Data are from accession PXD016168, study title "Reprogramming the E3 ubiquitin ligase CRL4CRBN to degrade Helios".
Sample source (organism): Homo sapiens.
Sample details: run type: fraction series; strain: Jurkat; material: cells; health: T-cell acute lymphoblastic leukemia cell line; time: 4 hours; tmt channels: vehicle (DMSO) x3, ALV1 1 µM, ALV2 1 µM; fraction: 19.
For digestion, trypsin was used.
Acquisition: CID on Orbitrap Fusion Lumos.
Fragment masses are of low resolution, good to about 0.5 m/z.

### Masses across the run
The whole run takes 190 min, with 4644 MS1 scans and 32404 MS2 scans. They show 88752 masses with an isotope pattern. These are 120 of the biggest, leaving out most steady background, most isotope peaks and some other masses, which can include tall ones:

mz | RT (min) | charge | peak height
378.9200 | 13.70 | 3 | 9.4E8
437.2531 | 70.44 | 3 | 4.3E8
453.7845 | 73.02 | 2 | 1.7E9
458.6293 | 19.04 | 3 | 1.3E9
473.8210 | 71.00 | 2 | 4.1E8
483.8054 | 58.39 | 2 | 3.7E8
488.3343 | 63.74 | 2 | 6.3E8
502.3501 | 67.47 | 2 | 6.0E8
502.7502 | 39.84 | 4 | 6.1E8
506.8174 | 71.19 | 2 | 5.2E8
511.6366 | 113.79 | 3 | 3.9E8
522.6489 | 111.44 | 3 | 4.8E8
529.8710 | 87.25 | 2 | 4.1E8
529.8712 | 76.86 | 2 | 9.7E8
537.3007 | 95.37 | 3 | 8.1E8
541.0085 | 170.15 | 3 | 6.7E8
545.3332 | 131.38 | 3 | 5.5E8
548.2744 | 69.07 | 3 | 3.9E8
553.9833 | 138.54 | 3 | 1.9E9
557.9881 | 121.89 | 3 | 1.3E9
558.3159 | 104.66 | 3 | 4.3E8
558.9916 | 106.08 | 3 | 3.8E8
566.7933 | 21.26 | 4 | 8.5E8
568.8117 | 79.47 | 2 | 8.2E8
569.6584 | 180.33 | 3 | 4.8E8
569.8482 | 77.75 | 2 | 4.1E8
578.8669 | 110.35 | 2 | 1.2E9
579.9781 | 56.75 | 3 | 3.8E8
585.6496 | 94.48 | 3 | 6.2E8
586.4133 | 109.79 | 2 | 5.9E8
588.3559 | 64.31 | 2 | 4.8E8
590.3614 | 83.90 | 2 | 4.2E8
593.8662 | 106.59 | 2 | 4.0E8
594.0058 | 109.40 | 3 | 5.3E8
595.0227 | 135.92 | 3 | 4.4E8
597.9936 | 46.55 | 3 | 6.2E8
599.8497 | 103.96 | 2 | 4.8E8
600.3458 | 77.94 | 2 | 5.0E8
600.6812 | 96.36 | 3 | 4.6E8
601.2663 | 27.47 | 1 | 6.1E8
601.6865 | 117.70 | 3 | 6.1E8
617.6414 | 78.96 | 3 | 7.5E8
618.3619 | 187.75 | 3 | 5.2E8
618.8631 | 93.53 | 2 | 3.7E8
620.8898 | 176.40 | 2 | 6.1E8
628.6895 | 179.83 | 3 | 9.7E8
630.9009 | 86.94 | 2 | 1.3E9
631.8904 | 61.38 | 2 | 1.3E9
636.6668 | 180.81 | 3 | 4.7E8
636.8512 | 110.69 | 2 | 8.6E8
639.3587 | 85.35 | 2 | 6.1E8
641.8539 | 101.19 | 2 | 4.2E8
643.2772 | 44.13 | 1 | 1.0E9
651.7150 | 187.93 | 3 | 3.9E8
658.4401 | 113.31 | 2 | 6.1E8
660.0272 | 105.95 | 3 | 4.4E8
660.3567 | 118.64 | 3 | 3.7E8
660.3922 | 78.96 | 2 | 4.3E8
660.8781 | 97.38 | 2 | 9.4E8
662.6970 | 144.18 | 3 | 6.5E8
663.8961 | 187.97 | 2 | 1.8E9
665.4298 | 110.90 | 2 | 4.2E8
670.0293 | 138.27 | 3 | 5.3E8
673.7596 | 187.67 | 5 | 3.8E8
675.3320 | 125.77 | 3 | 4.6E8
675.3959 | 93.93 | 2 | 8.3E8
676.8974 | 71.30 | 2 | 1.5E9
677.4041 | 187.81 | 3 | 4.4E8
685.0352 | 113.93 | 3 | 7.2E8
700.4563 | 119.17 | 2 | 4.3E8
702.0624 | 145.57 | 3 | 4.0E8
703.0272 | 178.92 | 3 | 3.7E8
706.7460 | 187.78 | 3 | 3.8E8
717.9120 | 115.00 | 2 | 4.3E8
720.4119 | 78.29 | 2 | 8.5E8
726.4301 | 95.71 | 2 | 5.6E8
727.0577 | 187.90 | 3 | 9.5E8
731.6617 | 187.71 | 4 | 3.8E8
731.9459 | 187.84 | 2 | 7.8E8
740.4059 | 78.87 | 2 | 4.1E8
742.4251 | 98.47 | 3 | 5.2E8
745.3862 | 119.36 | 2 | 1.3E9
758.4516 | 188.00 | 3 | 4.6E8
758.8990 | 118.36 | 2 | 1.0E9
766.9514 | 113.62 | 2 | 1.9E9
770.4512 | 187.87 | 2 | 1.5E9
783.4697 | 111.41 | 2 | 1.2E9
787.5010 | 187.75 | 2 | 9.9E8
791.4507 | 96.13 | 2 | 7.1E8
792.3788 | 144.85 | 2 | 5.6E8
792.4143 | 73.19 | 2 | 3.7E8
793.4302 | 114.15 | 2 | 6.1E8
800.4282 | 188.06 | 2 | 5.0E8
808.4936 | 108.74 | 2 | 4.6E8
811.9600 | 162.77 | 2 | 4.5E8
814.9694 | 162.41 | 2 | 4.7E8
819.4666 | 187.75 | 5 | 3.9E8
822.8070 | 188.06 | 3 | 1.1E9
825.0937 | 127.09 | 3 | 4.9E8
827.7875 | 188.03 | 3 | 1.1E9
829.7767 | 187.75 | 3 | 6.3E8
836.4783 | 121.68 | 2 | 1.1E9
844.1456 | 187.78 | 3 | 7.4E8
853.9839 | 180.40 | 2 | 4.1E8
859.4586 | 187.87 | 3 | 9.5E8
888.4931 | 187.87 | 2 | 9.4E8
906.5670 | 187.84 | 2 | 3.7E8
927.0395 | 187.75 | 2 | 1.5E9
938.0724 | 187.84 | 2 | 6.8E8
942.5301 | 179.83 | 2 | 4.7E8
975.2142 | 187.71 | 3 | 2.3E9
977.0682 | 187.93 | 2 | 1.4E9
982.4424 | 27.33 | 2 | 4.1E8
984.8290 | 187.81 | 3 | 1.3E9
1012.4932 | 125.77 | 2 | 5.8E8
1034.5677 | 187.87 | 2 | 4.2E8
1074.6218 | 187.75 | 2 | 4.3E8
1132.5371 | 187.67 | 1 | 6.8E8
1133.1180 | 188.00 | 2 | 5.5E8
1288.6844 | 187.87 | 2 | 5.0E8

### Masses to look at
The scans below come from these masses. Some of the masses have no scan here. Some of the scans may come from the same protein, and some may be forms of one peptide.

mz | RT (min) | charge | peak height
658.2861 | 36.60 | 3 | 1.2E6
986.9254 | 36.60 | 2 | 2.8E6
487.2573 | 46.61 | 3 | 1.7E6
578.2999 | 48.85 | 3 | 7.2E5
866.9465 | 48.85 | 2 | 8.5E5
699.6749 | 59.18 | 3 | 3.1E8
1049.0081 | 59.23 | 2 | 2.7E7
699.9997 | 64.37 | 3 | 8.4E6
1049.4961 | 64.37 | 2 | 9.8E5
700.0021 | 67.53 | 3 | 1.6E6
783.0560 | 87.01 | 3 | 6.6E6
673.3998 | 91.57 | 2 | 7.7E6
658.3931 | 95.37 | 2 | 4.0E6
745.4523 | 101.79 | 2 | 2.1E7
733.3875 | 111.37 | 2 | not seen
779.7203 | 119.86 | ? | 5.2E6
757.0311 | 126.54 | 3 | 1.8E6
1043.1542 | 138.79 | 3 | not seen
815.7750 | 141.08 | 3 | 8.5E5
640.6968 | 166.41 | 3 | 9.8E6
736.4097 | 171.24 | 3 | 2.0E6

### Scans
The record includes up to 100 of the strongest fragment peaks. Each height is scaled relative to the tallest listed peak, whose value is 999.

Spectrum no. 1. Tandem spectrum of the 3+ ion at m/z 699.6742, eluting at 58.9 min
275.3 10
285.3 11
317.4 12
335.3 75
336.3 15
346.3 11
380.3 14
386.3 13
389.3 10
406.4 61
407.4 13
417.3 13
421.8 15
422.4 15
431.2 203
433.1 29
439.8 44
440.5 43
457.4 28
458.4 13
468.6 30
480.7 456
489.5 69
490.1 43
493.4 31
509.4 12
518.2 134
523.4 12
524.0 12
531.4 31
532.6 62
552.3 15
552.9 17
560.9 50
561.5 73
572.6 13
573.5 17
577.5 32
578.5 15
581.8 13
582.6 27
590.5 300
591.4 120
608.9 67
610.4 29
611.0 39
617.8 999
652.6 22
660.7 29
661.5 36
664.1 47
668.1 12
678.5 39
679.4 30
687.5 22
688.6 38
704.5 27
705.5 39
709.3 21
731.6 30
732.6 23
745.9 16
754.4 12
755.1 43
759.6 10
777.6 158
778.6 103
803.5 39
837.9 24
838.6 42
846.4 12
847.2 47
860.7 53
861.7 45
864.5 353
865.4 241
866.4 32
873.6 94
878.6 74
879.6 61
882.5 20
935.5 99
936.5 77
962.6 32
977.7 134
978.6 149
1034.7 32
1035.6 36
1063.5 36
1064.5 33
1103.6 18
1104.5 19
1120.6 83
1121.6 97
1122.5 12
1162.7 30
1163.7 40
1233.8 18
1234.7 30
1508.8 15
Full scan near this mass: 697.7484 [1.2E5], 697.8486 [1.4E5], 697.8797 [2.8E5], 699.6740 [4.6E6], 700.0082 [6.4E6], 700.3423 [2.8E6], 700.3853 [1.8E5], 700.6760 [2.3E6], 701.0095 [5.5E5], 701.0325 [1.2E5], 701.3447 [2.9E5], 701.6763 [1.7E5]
Sequences that fit: {"[TMT6plex]-SPYTVTVGQAC[Carbamidomethyl]NPSAC[Carbamidomethyl]R": 0.99}
Assigned peaks:
b10++	617.8
y7+	864.5
y5+	590.5
y7+ M+1	865.4
b5+	777.6
b7+	977.7
b8++	518.2
y5+ M+1	591.4
b5+ M+1	778.6
y8+	935.5
y10+	1120.6
y2+	335.3
b6+	878.6
y9++	532.6
y3+	406.4
b6-H2O+	860.7
y10++	560.9
b4+	678.5
y9+	1063.5
b3+	577.5
b8+	1034.7
y4+	493.4
b9+	1162.7
y11++	610.4
y6+	704.5
y6-NH3+	687.5
b10+	1233.8
b3+ M+1	578.5
y3+ M+1	407.4

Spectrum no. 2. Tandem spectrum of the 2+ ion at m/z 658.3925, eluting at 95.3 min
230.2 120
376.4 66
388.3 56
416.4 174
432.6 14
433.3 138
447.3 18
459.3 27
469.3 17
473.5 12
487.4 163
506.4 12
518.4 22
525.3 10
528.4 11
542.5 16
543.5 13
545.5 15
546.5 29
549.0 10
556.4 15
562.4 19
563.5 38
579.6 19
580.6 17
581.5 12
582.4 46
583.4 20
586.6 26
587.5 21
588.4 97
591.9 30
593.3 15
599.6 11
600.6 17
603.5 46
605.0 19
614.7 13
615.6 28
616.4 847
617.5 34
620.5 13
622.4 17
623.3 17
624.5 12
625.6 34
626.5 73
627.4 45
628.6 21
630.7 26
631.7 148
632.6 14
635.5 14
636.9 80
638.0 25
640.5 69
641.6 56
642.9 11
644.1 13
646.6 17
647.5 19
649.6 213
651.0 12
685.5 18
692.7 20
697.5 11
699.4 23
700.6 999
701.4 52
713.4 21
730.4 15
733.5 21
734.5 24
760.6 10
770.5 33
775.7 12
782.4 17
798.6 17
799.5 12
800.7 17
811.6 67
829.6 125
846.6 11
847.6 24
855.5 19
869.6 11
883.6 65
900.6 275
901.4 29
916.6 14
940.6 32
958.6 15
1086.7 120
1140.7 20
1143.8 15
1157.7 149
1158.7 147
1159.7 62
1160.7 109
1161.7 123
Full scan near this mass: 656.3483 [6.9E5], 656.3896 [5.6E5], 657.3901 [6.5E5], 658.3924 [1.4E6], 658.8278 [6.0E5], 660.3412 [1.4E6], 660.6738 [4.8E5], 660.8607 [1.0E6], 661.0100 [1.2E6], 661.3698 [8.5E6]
Sequences that fit: {"[TMT6plex]-WAEPGLGK[TMT6plex]": 0.99}
Assigned peaks:
y5+	700.6
b3+	616.4
y7+	900.6
parent-H2O++	649.6
b1+	416.4
b2+	487.4
y2+	433.3
y6+	829.6
a3+	588.4
y6-H2O+	811.6
y1+	376.4
a1+	388.3
y5+ M+1	701.4
y4+	603.5
b3+ M+1	617.5
b5+	770.5
b7+	940.6
y3+	546.5
y7+ M+1	901.4
a2+	459.3
b4+	713.4

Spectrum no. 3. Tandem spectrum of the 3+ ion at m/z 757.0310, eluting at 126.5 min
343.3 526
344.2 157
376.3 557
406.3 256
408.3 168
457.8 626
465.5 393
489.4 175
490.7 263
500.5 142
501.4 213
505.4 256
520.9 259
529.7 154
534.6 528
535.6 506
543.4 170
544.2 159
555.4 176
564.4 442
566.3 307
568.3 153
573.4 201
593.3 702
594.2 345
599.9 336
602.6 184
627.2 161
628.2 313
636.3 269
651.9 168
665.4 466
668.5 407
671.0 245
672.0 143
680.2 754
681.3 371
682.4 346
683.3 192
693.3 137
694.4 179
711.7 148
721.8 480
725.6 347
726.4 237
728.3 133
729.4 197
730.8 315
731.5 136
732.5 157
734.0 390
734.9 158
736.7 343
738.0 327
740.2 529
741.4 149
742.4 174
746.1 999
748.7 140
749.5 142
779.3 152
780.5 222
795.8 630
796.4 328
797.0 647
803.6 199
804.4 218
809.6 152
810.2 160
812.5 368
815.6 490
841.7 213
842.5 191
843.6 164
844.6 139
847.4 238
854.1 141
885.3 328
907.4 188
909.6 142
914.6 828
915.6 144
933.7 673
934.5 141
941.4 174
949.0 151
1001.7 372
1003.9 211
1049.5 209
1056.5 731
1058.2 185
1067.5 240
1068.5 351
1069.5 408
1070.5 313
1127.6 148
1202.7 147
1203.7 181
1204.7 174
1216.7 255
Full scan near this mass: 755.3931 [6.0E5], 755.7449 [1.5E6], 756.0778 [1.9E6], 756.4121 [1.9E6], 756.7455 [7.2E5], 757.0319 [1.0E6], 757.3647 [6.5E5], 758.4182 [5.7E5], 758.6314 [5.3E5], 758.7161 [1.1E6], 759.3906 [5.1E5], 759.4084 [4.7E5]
Sequences that fit: {"[TMT6plex]-IPGMTLSSSVC[Carbamidomethyl]QVNC[Carbamidomethyl]C[Carbamidomethyl]AR": 0.90}
Assigned peaks:
b12++	746.1
y5+	680.2
b13++	795.8
b1+	343.3
y5+ M+1	681.3
b4+	628.2
y4+	566.3
y3+	406.3
y11++	671.0
y8+	1067.5
b5+	729.4
y7+	907.4
y10++	627.2
y6+	779.3
b10+	1202.7

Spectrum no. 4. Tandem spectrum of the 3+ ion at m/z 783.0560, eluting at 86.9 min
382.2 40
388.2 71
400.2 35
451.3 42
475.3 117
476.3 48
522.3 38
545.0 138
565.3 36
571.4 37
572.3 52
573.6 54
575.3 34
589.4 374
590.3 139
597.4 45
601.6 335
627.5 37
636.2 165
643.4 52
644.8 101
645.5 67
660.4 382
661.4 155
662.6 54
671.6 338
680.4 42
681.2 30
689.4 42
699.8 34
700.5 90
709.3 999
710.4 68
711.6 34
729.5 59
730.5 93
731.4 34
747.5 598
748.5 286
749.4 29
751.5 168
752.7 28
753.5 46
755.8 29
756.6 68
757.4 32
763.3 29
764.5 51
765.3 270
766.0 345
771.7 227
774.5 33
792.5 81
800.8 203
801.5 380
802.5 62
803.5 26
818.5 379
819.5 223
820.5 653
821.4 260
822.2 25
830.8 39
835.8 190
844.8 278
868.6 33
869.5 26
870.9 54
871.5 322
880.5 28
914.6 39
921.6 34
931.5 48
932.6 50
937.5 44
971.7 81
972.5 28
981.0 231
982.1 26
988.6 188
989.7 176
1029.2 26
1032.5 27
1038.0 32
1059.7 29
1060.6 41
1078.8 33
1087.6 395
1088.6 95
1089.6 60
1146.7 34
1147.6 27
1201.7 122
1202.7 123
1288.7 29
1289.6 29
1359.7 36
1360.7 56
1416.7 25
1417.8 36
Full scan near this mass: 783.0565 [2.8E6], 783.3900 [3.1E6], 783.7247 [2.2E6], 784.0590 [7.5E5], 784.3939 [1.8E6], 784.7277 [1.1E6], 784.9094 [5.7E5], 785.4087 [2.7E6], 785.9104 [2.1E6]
Sequences that fit: {"[TMT6plex]-SEENMPGGGLSAGLASANSNVR": 0.99}
Assigned peaks:
b13++	709.3
b5+	820.5
y7+	747.5
y6+	660.4
y8+	818.5
y5+	589.4
b12-H2O++	671.6
y7+ M+1	748.5
b16++	844.8
b14++	765.3
b5+ M+1	821.4
y8+ M+1	819.5
b15++	800.8
y10+	988.6
y6+ M+1	661.4
y5+ M+1	590.3
b9++	545.0
b10+	1201.7
y4+	475.3
b11++	644.8
y7-NH3+	730.5
b19-H2O++ or y10-NH3+	971.7
y3+	388.2
y7-H2O+	729.5
y5-NH3+	572.3
y6-NH3+	643.4
y17++	764.5
y4+ M+1	476.3
y9+	931.5
b12++	680.4
b4+	689.4
y9-NH3+	914.6
y5-H2O+	571.4
b12+	1359.7
y12+	1146.7
b3+	575.3
y7-NH3+ M+1	731.4
b11+	1288.7
y11+	1059.7
b11+ M+1	1289.6
y12+ M+1	1147.6
b13+	1416.7

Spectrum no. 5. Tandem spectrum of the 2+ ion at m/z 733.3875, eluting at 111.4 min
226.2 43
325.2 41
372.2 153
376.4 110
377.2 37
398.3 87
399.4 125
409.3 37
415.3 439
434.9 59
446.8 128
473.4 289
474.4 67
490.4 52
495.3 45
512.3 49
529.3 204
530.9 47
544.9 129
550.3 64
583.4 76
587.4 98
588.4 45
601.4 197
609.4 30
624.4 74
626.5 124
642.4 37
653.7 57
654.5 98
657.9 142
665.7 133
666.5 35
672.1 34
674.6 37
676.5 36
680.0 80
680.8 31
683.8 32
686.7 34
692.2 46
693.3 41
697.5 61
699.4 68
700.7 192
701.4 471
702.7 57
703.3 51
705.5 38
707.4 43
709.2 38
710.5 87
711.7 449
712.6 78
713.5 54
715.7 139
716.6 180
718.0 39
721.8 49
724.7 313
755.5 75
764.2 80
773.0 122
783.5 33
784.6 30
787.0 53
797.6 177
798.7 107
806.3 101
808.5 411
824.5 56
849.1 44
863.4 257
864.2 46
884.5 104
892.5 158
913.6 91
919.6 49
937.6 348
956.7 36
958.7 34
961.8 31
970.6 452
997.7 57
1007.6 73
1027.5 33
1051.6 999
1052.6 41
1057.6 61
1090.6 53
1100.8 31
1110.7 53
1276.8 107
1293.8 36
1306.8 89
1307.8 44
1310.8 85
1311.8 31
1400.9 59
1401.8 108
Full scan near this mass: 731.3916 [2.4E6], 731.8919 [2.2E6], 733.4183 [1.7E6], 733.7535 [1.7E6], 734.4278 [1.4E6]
Sequences that fit: unknown

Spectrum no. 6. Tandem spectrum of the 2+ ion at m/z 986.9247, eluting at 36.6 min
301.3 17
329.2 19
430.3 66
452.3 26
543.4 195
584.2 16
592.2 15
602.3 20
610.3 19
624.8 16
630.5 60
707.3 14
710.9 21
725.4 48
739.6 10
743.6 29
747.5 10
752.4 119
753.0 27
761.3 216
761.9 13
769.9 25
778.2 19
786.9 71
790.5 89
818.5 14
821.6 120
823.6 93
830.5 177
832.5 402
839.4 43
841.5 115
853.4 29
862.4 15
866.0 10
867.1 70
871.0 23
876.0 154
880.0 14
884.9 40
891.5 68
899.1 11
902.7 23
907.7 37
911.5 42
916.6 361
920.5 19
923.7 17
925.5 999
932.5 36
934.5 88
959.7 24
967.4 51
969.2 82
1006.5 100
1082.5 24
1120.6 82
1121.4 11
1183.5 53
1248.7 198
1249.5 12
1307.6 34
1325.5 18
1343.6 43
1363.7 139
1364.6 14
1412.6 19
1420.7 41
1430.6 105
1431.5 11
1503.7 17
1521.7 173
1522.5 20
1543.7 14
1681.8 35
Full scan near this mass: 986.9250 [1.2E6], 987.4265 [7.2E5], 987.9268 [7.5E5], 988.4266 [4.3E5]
Sequences that fit: {"[TMT6plex]-AEISC[Carbamidomethyl]TDNQDGTC[Carbamidomethyl]SVS": 0.99}
Assigned peaks:
b9+	1248.7
b3+	543.4
b12+	1521.7
b10+	1363.7
y13+	1430.6
b7+	1006.5
b5+	790.5
b8+	1120.6
b6+	891.5
b2+	430.3
b4+	630.5
y11+	1183.5
y9+	967.4
y7+	725.4
y12+	1343.6
b11+	1420.7
b13+	1681.8
y8+	853.4
y4+	452.3
y10+	1082.5
y13-H2O+	1412.6
b1+	301.3
b10+ M+1	1364.6
b9+ M+1	1249.5
y13+ M+1	1431.5
b8+ M+1	1121.4

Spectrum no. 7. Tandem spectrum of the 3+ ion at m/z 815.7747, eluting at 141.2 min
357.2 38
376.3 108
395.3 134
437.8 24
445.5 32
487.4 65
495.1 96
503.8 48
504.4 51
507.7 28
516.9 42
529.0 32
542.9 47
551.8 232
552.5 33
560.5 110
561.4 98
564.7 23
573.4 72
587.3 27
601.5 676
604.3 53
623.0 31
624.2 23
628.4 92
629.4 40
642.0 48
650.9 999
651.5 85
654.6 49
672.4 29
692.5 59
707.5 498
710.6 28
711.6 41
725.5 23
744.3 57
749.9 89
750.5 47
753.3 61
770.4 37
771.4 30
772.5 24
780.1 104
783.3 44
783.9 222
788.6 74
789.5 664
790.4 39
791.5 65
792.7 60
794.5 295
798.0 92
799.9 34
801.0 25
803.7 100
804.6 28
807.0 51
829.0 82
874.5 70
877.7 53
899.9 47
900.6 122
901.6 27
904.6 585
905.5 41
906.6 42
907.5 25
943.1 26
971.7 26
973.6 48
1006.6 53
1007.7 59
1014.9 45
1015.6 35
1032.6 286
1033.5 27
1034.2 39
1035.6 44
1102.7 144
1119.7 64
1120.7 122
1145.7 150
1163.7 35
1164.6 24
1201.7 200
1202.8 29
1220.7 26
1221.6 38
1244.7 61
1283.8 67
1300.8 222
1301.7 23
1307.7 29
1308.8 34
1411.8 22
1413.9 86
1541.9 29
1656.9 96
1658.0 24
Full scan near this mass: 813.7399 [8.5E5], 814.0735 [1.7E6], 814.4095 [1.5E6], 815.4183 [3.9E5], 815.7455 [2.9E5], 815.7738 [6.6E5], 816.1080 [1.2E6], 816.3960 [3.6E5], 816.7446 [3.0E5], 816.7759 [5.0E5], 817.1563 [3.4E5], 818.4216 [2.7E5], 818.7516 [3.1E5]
Sequences that fit: {"[TMT6plex]-TAGAGTGEVEVVIQDPMGQK[TMT6plex]": 0.99}
Assigned peaks:
b12++	650.9
b11++	601.5
y5+	789.5
y6+	904.6
b13++	707.5
y7+	1032.6
b10++	551.8
b12+	1300.8
b11+	1201.7
y8+	1145.7
b10+	1102.7
y5++	395.3
y1+	376.3
y3+	561.4
b15+	1656.9
b13+	1413.9
b15++	829.0
y8++	573.4
b8+	874.5
y9+	1244.7
y4+	692.5
y2+	504.4
b9+	973.6
b19++	1035.6
y7++	516.9
y6+ M+1	905.5
y5+ M+1	790.4
y7-NH3+	1015.6
b11+ M+1	1202.8
b14+	1541.9
b5+	587.3
y7+ M+1	1033.5
b17++	943.1
b15+ M+1	1658.0
b12+ M+1	1301.7

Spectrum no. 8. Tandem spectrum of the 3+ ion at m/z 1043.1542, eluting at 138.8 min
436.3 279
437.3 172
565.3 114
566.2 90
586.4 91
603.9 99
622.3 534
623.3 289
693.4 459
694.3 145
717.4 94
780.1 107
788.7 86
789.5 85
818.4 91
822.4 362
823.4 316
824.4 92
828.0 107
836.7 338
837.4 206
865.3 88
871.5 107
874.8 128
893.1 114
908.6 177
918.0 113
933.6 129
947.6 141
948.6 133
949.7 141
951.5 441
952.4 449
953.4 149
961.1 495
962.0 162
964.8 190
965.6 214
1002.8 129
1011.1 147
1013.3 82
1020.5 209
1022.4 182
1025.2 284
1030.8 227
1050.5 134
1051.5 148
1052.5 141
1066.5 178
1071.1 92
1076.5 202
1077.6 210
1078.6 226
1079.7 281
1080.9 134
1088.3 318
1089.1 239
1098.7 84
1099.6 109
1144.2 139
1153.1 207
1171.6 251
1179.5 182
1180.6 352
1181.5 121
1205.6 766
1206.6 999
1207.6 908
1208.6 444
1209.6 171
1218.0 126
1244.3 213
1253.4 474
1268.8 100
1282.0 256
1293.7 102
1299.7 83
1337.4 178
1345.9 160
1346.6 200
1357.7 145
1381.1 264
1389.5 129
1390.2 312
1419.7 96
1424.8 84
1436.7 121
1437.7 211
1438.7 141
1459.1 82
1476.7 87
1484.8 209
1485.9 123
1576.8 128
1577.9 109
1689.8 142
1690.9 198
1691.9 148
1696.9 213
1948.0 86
Sequences that fit: {"[TMT6plex]-QLDMTEEEPDGTLGSLEVEEAGESSSR at M+3": 0.99}
Assigned peaks:
b8+	1205.6
y6+	622.3
y7+	693.4
y9+	951.5
y8+	822.4
y6+ M+1	623.3
y20++	1025.2
y4+	436.3
b18-H2O++	1078.6
b7+	1076.5
y11+	1179.5
y7+ M+1	694.3
b6+	947.6
y10+	1050.5
y14+	1436.7
y5+	565.3
y14-NH3+	1419.7
b4+	717.4
b5+	818.4
b3+	586.4

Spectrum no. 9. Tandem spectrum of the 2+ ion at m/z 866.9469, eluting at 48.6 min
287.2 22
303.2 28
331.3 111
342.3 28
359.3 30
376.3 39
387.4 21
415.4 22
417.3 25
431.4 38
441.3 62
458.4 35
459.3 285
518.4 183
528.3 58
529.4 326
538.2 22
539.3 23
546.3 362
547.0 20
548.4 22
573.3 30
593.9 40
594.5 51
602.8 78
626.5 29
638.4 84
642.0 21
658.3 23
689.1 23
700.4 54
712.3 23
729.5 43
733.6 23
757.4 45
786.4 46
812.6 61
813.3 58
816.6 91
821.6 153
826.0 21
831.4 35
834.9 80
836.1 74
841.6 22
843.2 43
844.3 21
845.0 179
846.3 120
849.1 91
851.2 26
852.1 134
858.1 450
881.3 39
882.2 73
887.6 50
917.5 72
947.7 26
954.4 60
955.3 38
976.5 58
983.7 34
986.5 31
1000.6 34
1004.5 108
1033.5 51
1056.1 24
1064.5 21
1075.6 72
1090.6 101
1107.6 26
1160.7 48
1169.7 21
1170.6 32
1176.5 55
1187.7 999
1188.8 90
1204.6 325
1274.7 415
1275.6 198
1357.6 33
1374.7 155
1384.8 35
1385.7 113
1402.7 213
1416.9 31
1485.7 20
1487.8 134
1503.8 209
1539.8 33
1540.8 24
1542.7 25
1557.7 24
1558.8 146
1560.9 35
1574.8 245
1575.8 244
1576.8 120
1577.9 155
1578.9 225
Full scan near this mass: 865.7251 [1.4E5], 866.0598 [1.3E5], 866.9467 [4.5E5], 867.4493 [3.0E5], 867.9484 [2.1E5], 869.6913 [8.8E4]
Sequences that fit: {"[TMT6plex]-TQSPGGC[Carbamidomethyl]SAEAVLAR": 0.99}
Assigned peaks:
y12+	1187.7
parent-H2O++	858.1
y13+	1274.7
b3+	546.3
y5+	529.4
b10+	1204.6
b2+	459.3
y14+	1402.7
a3+	518.4
b12+	1374.7
b14+	1558.8
b13+	1487.8
y14-NH3+	1385.7
b1+	331.3
b8+	1004.5
y11+	1090.6
y8+	816.6
y12+ M+1	1188.8
b7+	917.5
b9+	1075.6
b3-H2O+	528.3
b5+	700.4
y10+	1033.5
b6+	757.4
a2+	431.4
y4+	458.4
y14-H2O+	1384.8
b12-NH3+	1357.6
y12-NH3+	1170.6
b8-H2O+	986.5
y3+	359.3
b4-NH3+	626.5
y3-NH3+	342.3
y6+	658.3
y12-H2O+	1169.7

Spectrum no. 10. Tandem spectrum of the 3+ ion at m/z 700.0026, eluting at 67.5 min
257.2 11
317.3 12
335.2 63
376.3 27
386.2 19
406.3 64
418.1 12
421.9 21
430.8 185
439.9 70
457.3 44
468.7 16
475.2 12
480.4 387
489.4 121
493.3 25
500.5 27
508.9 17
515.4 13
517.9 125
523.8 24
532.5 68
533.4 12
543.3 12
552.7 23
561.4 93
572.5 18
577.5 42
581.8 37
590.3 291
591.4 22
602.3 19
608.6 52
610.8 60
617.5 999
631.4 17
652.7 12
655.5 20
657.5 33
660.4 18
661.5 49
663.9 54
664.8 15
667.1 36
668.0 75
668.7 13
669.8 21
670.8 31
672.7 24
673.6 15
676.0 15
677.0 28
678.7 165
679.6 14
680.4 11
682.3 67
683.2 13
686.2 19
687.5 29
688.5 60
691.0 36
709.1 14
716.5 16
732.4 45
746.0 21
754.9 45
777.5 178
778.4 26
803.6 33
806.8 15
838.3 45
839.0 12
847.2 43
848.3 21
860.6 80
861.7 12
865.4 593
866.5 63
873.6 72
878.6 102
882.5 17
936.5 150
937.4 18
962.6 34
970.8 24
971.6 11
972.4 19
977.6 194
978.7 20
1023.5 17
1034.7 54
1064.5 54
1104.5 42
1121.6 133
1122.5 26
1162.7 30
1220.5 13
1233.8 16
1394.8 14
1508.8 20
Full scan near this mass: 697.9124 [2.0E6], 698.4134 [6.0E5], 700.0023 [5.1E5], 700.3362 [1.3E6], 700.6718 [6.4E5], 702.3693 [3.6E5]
Against scan 1, this peptide measures about 0.99 Da heavier. Shared peaks include that scan's b8++, b9+, b10++, y2+, y3+, y4+, y5+ and y11++.
Sequences that fit: {"[TMT6plex]-SPYTVTVGQAC[Carbamidomethyl]N[Deamidated]PSAC[Carbamidomethyl]R": 0.99}
Assigned peaks:
b10++	617.5
y7+	865.4
b7-H2O++	480.4
y5+	590.3
b7+	977.6
b5+	777.5
y8+	936.5
y10+	1121.6
b8++	517.9
b7++	489.4
b6+	878.6
y10++	561.4
b6-H2O+	860.6
b15-H2O++	873.6
y3+	406.3
y2+	335.2
y7+ M+1	866.5
y11++	610.8
y9+	1064.5
b8+	1034.7
b10-H2O++	608.6
b14++	847.2
b3+	577.5
y10-NH3+	1104.5
b16++	962.6
b13++	803.6
b9+	1162.7
y10+ M+1	1122.5
b5+ M+1	778.4
y4+	493.3
y9-H2O++	523.8
y5+ M+1	591.4
b12-H2O++	746.0
b7+ M+1	978.7
b12+	1508.8
y8+ M+1	937.4
b6-H2O+ M+1	861.7

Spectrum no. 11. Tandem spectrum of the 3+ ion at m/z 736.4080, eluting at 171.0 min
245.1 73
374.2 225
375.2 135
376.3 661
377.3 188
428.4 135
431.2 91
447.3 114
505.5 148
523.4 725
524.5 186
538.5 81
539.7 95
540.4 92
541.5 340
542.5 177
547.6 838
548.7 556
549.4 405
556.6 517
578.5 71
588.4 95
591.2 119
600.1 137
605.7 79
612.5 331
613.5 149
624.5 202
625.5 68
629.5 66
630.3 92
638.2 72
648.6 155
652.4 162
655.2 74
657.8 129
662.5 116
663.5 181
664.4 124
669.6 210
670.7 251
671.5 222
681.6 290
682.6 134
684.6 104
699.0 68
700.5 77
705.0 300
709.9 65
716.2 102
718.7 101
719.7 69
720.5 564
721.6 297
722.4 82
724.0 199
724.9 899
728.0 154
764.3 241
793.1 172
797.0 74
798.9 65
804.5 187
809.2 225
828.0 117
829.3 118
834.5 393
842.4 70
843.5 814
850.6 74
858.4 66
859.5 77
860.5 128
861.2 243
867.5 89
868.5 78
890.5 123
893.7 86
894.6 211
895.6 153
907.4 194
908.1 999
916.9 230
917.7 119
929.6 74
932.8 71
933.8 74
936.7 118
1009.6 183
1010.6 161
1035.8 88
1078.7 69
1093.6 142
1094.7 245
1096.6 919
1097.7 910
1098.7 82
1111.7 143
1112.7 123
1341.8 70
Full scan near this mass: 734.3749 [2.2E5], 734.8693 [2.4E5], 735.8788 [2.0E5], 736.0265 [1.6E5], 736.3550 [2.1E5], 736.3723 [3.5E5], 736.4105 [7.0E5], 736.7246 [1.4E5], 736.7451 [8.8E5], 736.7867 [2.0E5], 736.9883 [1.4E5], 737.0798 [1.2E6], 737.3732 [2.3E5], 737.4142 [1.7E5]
Sequences that fit: {"[TMT6plex]-VVIAGPQDSPFEGGTFK[TMT6plex]": 0.99}
Assigned peaks:
b9+	1096.6
y2+	523.4
y1+	376.3
y8++	556.6
b3+	541.5
b4+	612.5
y4+	681.6
b7+	894.6
b5+	669.6
y3+	624.5
y1+ M+1	377.3
y2+ M+1	524.5
b8+	1009.6
y4-H2O+	663.5
b7+ M+1	895.6
b4+ M+1	613.5
b8++	505.5
y8+	1111.7
y8-H2O+	1093.6
y9++	600.1
b2+	428.4
y4+ M+1	682.6
y8+ M+1	1112.7
y15++	890.5
b10-H2O++	588.4
y6+	867.5
b9-H2O+	1078.7
y3+ M+1	625.5

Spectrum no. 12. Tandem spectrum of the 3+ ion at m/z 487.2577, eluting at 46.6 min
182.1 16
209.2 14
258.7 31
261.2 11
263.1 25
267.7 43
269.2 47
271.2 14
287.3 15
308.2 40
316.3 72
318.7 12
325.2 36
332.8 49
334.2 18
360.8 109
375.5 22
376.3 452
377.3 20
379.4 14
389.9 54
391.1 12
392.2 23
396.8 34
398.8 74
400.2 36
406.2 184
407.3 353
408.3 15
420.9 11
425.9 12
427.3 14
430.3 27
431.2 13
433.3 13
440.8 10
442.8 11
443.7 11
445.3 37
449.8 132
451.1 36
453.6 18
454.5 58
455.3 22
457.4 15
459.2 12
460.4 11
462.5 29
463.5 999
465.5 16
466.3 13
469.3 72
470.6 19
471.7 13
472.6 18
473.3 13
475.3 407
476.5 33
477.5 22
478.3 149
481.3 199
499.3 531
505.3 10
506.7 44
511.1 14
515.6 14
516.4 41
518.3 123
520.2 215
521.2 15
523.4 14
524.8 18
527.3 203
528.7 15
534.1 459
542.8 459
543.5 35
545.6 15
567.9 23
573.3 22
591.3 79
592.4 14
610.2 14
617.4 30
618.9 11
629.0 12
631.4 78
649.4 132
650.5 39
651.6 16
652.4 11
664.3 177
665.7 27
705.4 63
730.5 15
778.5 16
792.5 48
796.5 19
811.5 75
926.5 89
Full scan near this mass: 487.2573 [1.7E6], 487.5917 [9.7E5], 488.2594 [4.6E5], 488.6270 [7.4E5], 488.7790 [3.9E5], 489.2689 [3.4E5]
Sequences that fit: {"AHVVPC[Carbamidomethyl]FDASK[TMT6plex]": 0.99}
Assigned peaks:
y2+ or b8++	463.5
b9++	499.3
b10++	542.8
y1+	376.3
b4+	407.3
y7++	527.3
parent-H2O+++	481.3
b7++	406.2
b6+	664.3
y4+	649.4
y7-H2O++	518.3
b8+	926.5
y4-H2O+	631.4
b7+	811.5
y5++	398.8
b6++	332.8
y3++	267.7
y3-H2O+	516.4
b3+	308.2
y4+ M+1	650.5
y1+ M+1	377.3
b4+ M+1	408.3

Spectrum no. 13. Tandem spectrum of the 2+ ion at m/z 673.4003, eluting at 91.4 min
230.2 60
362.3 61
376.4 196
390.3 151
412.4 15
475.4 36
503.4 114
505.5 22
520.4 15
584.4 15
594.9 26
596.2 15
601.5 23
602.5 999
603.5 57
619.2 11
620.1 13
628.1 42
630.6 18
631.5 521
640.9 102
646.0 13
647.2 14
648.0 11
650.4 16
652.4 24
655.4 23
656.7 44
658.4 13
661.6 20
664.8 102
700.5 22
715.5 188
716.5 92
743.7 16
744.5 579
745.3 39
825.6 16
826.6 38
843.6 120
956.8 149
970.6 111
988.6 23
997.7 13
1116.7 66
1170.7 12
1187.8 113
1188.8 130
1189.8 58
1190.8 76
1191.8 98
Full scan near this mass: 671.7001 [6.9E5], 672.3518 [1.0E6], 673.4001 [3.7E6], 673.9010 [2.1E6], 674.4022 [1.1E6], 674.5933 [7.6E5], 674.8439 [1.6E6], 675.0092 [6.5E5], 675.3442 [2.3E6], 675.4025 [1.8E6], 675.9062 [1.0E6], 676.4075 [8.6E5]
Sequences that fit: {"[TMT6plex]-C[Carbamidomethyl]LQIPEK[TMT6plex]": 0.99}
Assigned peaks:
y3+	602.5
b4+	744.5
b3+	631.5
y1+	376.4
y4+	715.5
b1+	390.3
y6+	956.8
y5+	843.6
b2+	503.4
b6+	970.6
parent-H2O++	664.8
y4+ M+1	716.5
a1+	362.3
y5-NH3+	826.6
a2+	475.4
y2+	505.5
y5-H2O+	825.6

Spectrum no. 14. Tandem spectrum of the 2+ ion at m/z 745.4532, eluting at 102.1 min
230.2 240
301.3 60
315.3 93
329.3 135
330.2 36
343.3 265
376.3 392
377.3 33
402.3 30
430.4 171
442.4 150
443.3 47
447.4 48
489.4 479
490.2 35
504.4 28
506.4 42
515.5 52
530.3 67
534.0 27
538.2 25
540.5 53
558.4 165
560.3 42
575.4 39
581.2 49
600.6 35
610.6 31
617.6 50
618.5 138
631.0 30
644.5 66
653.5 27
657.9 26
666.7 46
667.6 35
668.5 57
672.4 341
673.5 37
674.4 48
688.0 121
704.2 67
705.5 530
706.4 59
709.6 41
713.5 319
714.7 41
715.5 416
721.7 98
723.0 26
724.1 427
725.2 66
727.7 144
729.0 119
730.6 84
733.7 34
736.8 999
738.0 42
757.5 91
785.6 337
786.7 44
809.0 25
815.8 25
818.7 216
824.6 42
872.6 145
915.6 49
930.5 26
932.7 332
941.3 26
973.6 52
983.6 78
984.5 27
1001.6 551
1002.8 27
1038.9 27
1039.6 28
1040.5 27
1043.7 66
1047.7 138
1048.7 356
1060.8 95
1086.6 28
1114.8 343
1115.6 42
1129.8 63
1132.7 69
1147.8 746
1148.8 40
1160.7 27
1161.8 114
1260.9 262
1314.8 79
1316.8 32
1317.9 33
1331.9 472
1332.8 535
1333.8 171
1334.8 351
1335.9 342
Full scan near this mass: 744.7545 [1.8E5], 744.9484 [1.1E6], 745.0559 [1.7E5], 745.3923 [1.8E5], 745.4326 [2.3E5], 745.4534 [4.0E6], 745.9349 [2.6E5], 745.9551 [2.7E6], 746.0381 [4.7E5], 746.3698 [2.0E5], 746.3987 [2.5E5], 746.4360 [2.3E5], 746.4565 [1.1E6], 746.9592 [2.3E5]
Sequences that fit: {"[TMT6plex]-LSQNISELK[TMT6plex]": 0.99}
Assigned peaks:
parent-H2O++	736.8
y8+	1147.8
b7+	1001.6
y4+	705.5
y2+	489.4
y1+	376.3
b8+	1114.8
b4+	672.4
b5+	785.6
y6+	932.7
b1+	343.3
y5+	818.7
b2+	430.4
b3+	558.4
b6+	872.6
y3+	618.5
y7+	1060.8
a1+	315.3
a5+	757.5
b7-H2O+	983.6
a3+	530.3
y7-NH3+	1043.7
a4+	644.5
y8-H2O+	1129.8
y4+ M+1	706.4
b3-H2O+	540.5
a7+	973.6
y6-NH3+	915.6
b5+ M+1	786.7
b8+ M+1	1115.6
y8+ M+1	1148.8
b4+ M+1	673.5
y1+ M+1	377.3
a2+	402.3

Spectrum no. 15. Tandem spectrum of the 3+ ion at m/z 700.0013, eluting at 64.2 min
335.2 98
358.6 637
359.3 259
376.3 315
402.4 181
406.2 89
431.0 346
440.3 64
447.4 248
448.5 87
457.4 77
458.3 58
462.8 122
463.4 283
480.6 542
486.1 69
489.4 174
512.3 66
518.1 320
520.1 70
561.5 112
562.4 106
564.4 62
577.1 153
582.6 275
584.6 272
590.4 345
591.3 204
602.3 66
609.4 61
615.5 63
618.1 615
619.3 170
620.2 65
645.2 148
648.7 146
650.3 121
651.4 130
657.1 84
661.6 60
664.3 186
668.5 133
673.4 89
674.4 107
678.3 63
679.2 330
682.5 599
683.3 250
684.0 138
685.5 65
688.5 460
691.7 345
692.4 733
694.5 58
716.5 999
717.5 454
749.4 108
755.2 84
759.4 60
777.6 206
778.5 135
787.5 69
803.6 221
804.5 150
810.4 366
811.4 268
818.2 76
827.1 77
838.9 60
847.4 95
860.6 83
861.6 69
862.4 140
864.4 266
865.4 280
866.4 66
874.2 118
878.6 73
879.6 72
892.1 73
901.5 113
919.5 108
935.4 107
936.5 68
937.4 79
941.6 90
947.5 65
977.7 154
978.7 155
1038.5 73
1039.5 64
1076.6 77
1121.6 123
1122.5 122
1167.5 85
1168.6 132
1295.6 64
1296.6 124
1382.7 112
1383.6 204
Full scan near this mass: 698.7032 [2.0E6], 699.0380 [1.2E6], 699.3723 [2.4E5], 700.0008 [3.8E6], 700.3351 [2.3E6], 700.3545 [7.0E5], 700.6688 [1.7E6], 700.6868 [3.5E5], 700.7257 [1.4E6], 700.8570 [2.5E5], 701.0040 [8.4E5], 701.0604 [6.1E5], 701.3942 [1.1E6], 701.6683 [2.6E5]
Sequences that fit: {"[TMT6plex]-C[Carbamidomethyl]PYC[Carbamidomethyl]PMEQSPGDAK[TMT6plex]": 0.90}
Assigned peaks:
y5+	716.5
y5+ M+1	717.5
b4+	810.4
b9++	691.7
y1+	376.3
b7++	584.6
y2+	447.4
y6+	803.6
y6++	402.4
y10++	645.2
b3+	650.3
b9+	1382.7
y3+	562.4
y2+ M+1	448.5
b7+	1167.5
y7-H2O++	457.4
b6+	1038.5
y4-NH3+	602.3
b8+	1295.6

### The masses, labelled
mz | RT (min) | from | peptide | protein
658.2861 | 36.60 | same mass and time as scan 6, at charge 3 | [TMT6plex]-AEISC[Carbamidomethyl]TDNQDGTC[Carbamidomethyl]SVS | FLNA
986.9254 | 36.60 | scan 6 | [TMT6plex]-AEISC[Carbamidomethyl]TDNQDGTC[Carbamidomethyl]SVS | FLNA
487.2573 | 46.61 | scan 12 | AHVVPC[Carbamidomethyl]FDASK[TMT6plex] | FLNA
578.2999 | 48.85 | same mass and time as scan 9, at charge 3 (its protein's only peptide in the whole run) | [TMT6plex]-TQSPGGC[Carbamidomethyl]SAEAVLAR | HEXIM2 (rests on one peptide)
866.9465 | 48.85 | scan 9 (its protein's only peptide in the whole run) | [TMT6plex]-TQSPGGC[Carbamidomethyl]SAEAVLAR | HEXIM2 (rests on one peptide)
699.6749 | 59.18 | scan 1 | [TMT6plex]-SPYTVTVGQAC[Carbamidomethyl]NPSAC[Carbamidomethyl]R | FLNA
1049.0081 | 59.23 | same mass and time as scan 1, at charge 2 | [TMT6plex]-SPYTVTVGQAC[Carbamidomethyl]NPSAC[Carbamidomethyl]R | FLNA
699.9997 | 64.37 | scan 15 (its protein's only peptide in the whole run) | [TMT6plex]-C[Carbamidomethyl]PYC[Carbamidomethyl]PMEQSPGDAK[TMT6plex] | RMND5A (rests on one peptide)
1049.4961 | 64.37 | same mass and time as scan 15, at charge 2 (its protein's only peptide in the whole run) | [TMT6plex]-C[Carbamidomethyl]PYC[Carbamidomethyl]PMEQSPGDAK[TMT6plex] | RMND5A (rests on one peptide)
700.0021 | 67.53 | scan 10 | [TMT6plex]-SPYTVTVGQAC[Carbamidomethyl]N[Deamidated]PSAC[Carbamidomethyl]R | FLNA
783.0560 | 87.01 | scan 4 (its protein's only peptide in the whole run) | [TMT6plex]-SEENMPGGGLSAGLASANSNVR | RALGAPA1 (rests on one peptide)
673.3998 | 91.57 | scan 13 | [TMT6plex]-C[Carbamidomethyl]LQIPEK[TMT6plex] | BUB1B
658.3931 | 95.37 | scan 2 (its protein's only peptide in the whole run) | [TMT6plex]-WAEPGLGK[TMT6plex] | AKNA (rests on one peptide)
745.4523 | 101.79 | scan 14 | [TMT6plex]-LSQNISELK[TMT6plex] | BUB1B
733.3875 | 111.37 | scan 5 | unlabelled | -
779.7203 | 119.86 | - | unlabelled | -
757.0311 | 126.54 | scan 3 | [TMT6plex]-IPGMTLSSSVC[Carbamidomethyl]QVNC[Carbamidomethyl]C[Carbamidomethyl]AR | BUB1B
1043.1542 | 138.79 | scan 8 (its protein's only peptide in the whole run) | [TMT6plex]-QLDMTEEEPDGTLGSLEVEEAGESSSR at M+3 | AKNA (rests on one peptide)
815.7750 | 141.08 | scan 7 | [TMT6plex]-TAGAGTGEVEVVIQDPMGQK[TMT6plex] | FLNA
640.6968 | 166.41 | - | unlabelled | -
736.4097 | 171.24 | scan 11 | [TMT6plex]-VVIAGPQDSPFEGGTFK[TMT6plex] | UBE2N

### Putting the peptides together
- Scans 1, 6, 7, 10 and 12: 4 peptides of Filamin-A (FLNA, P21333). These scans cover residues 408-427, 468-484, 1152-1162 and 1908-1923 of its 2647 residues.
- Scans 2 and 8: 2 peptides of Microtubule organization protein AKNA (AKNA, Q7Z591). These scans cover residues 10-17 and 117-143 of its 1439 residues.
- Scans 3, 13 and 14: 3 peptides of Mitotic checkpoint serine/threonine-protein kinase BUB1 beta (BUB1B, O60566). These scans cover residues 489-506, 700-706 and 980-988 of its 1050 residues.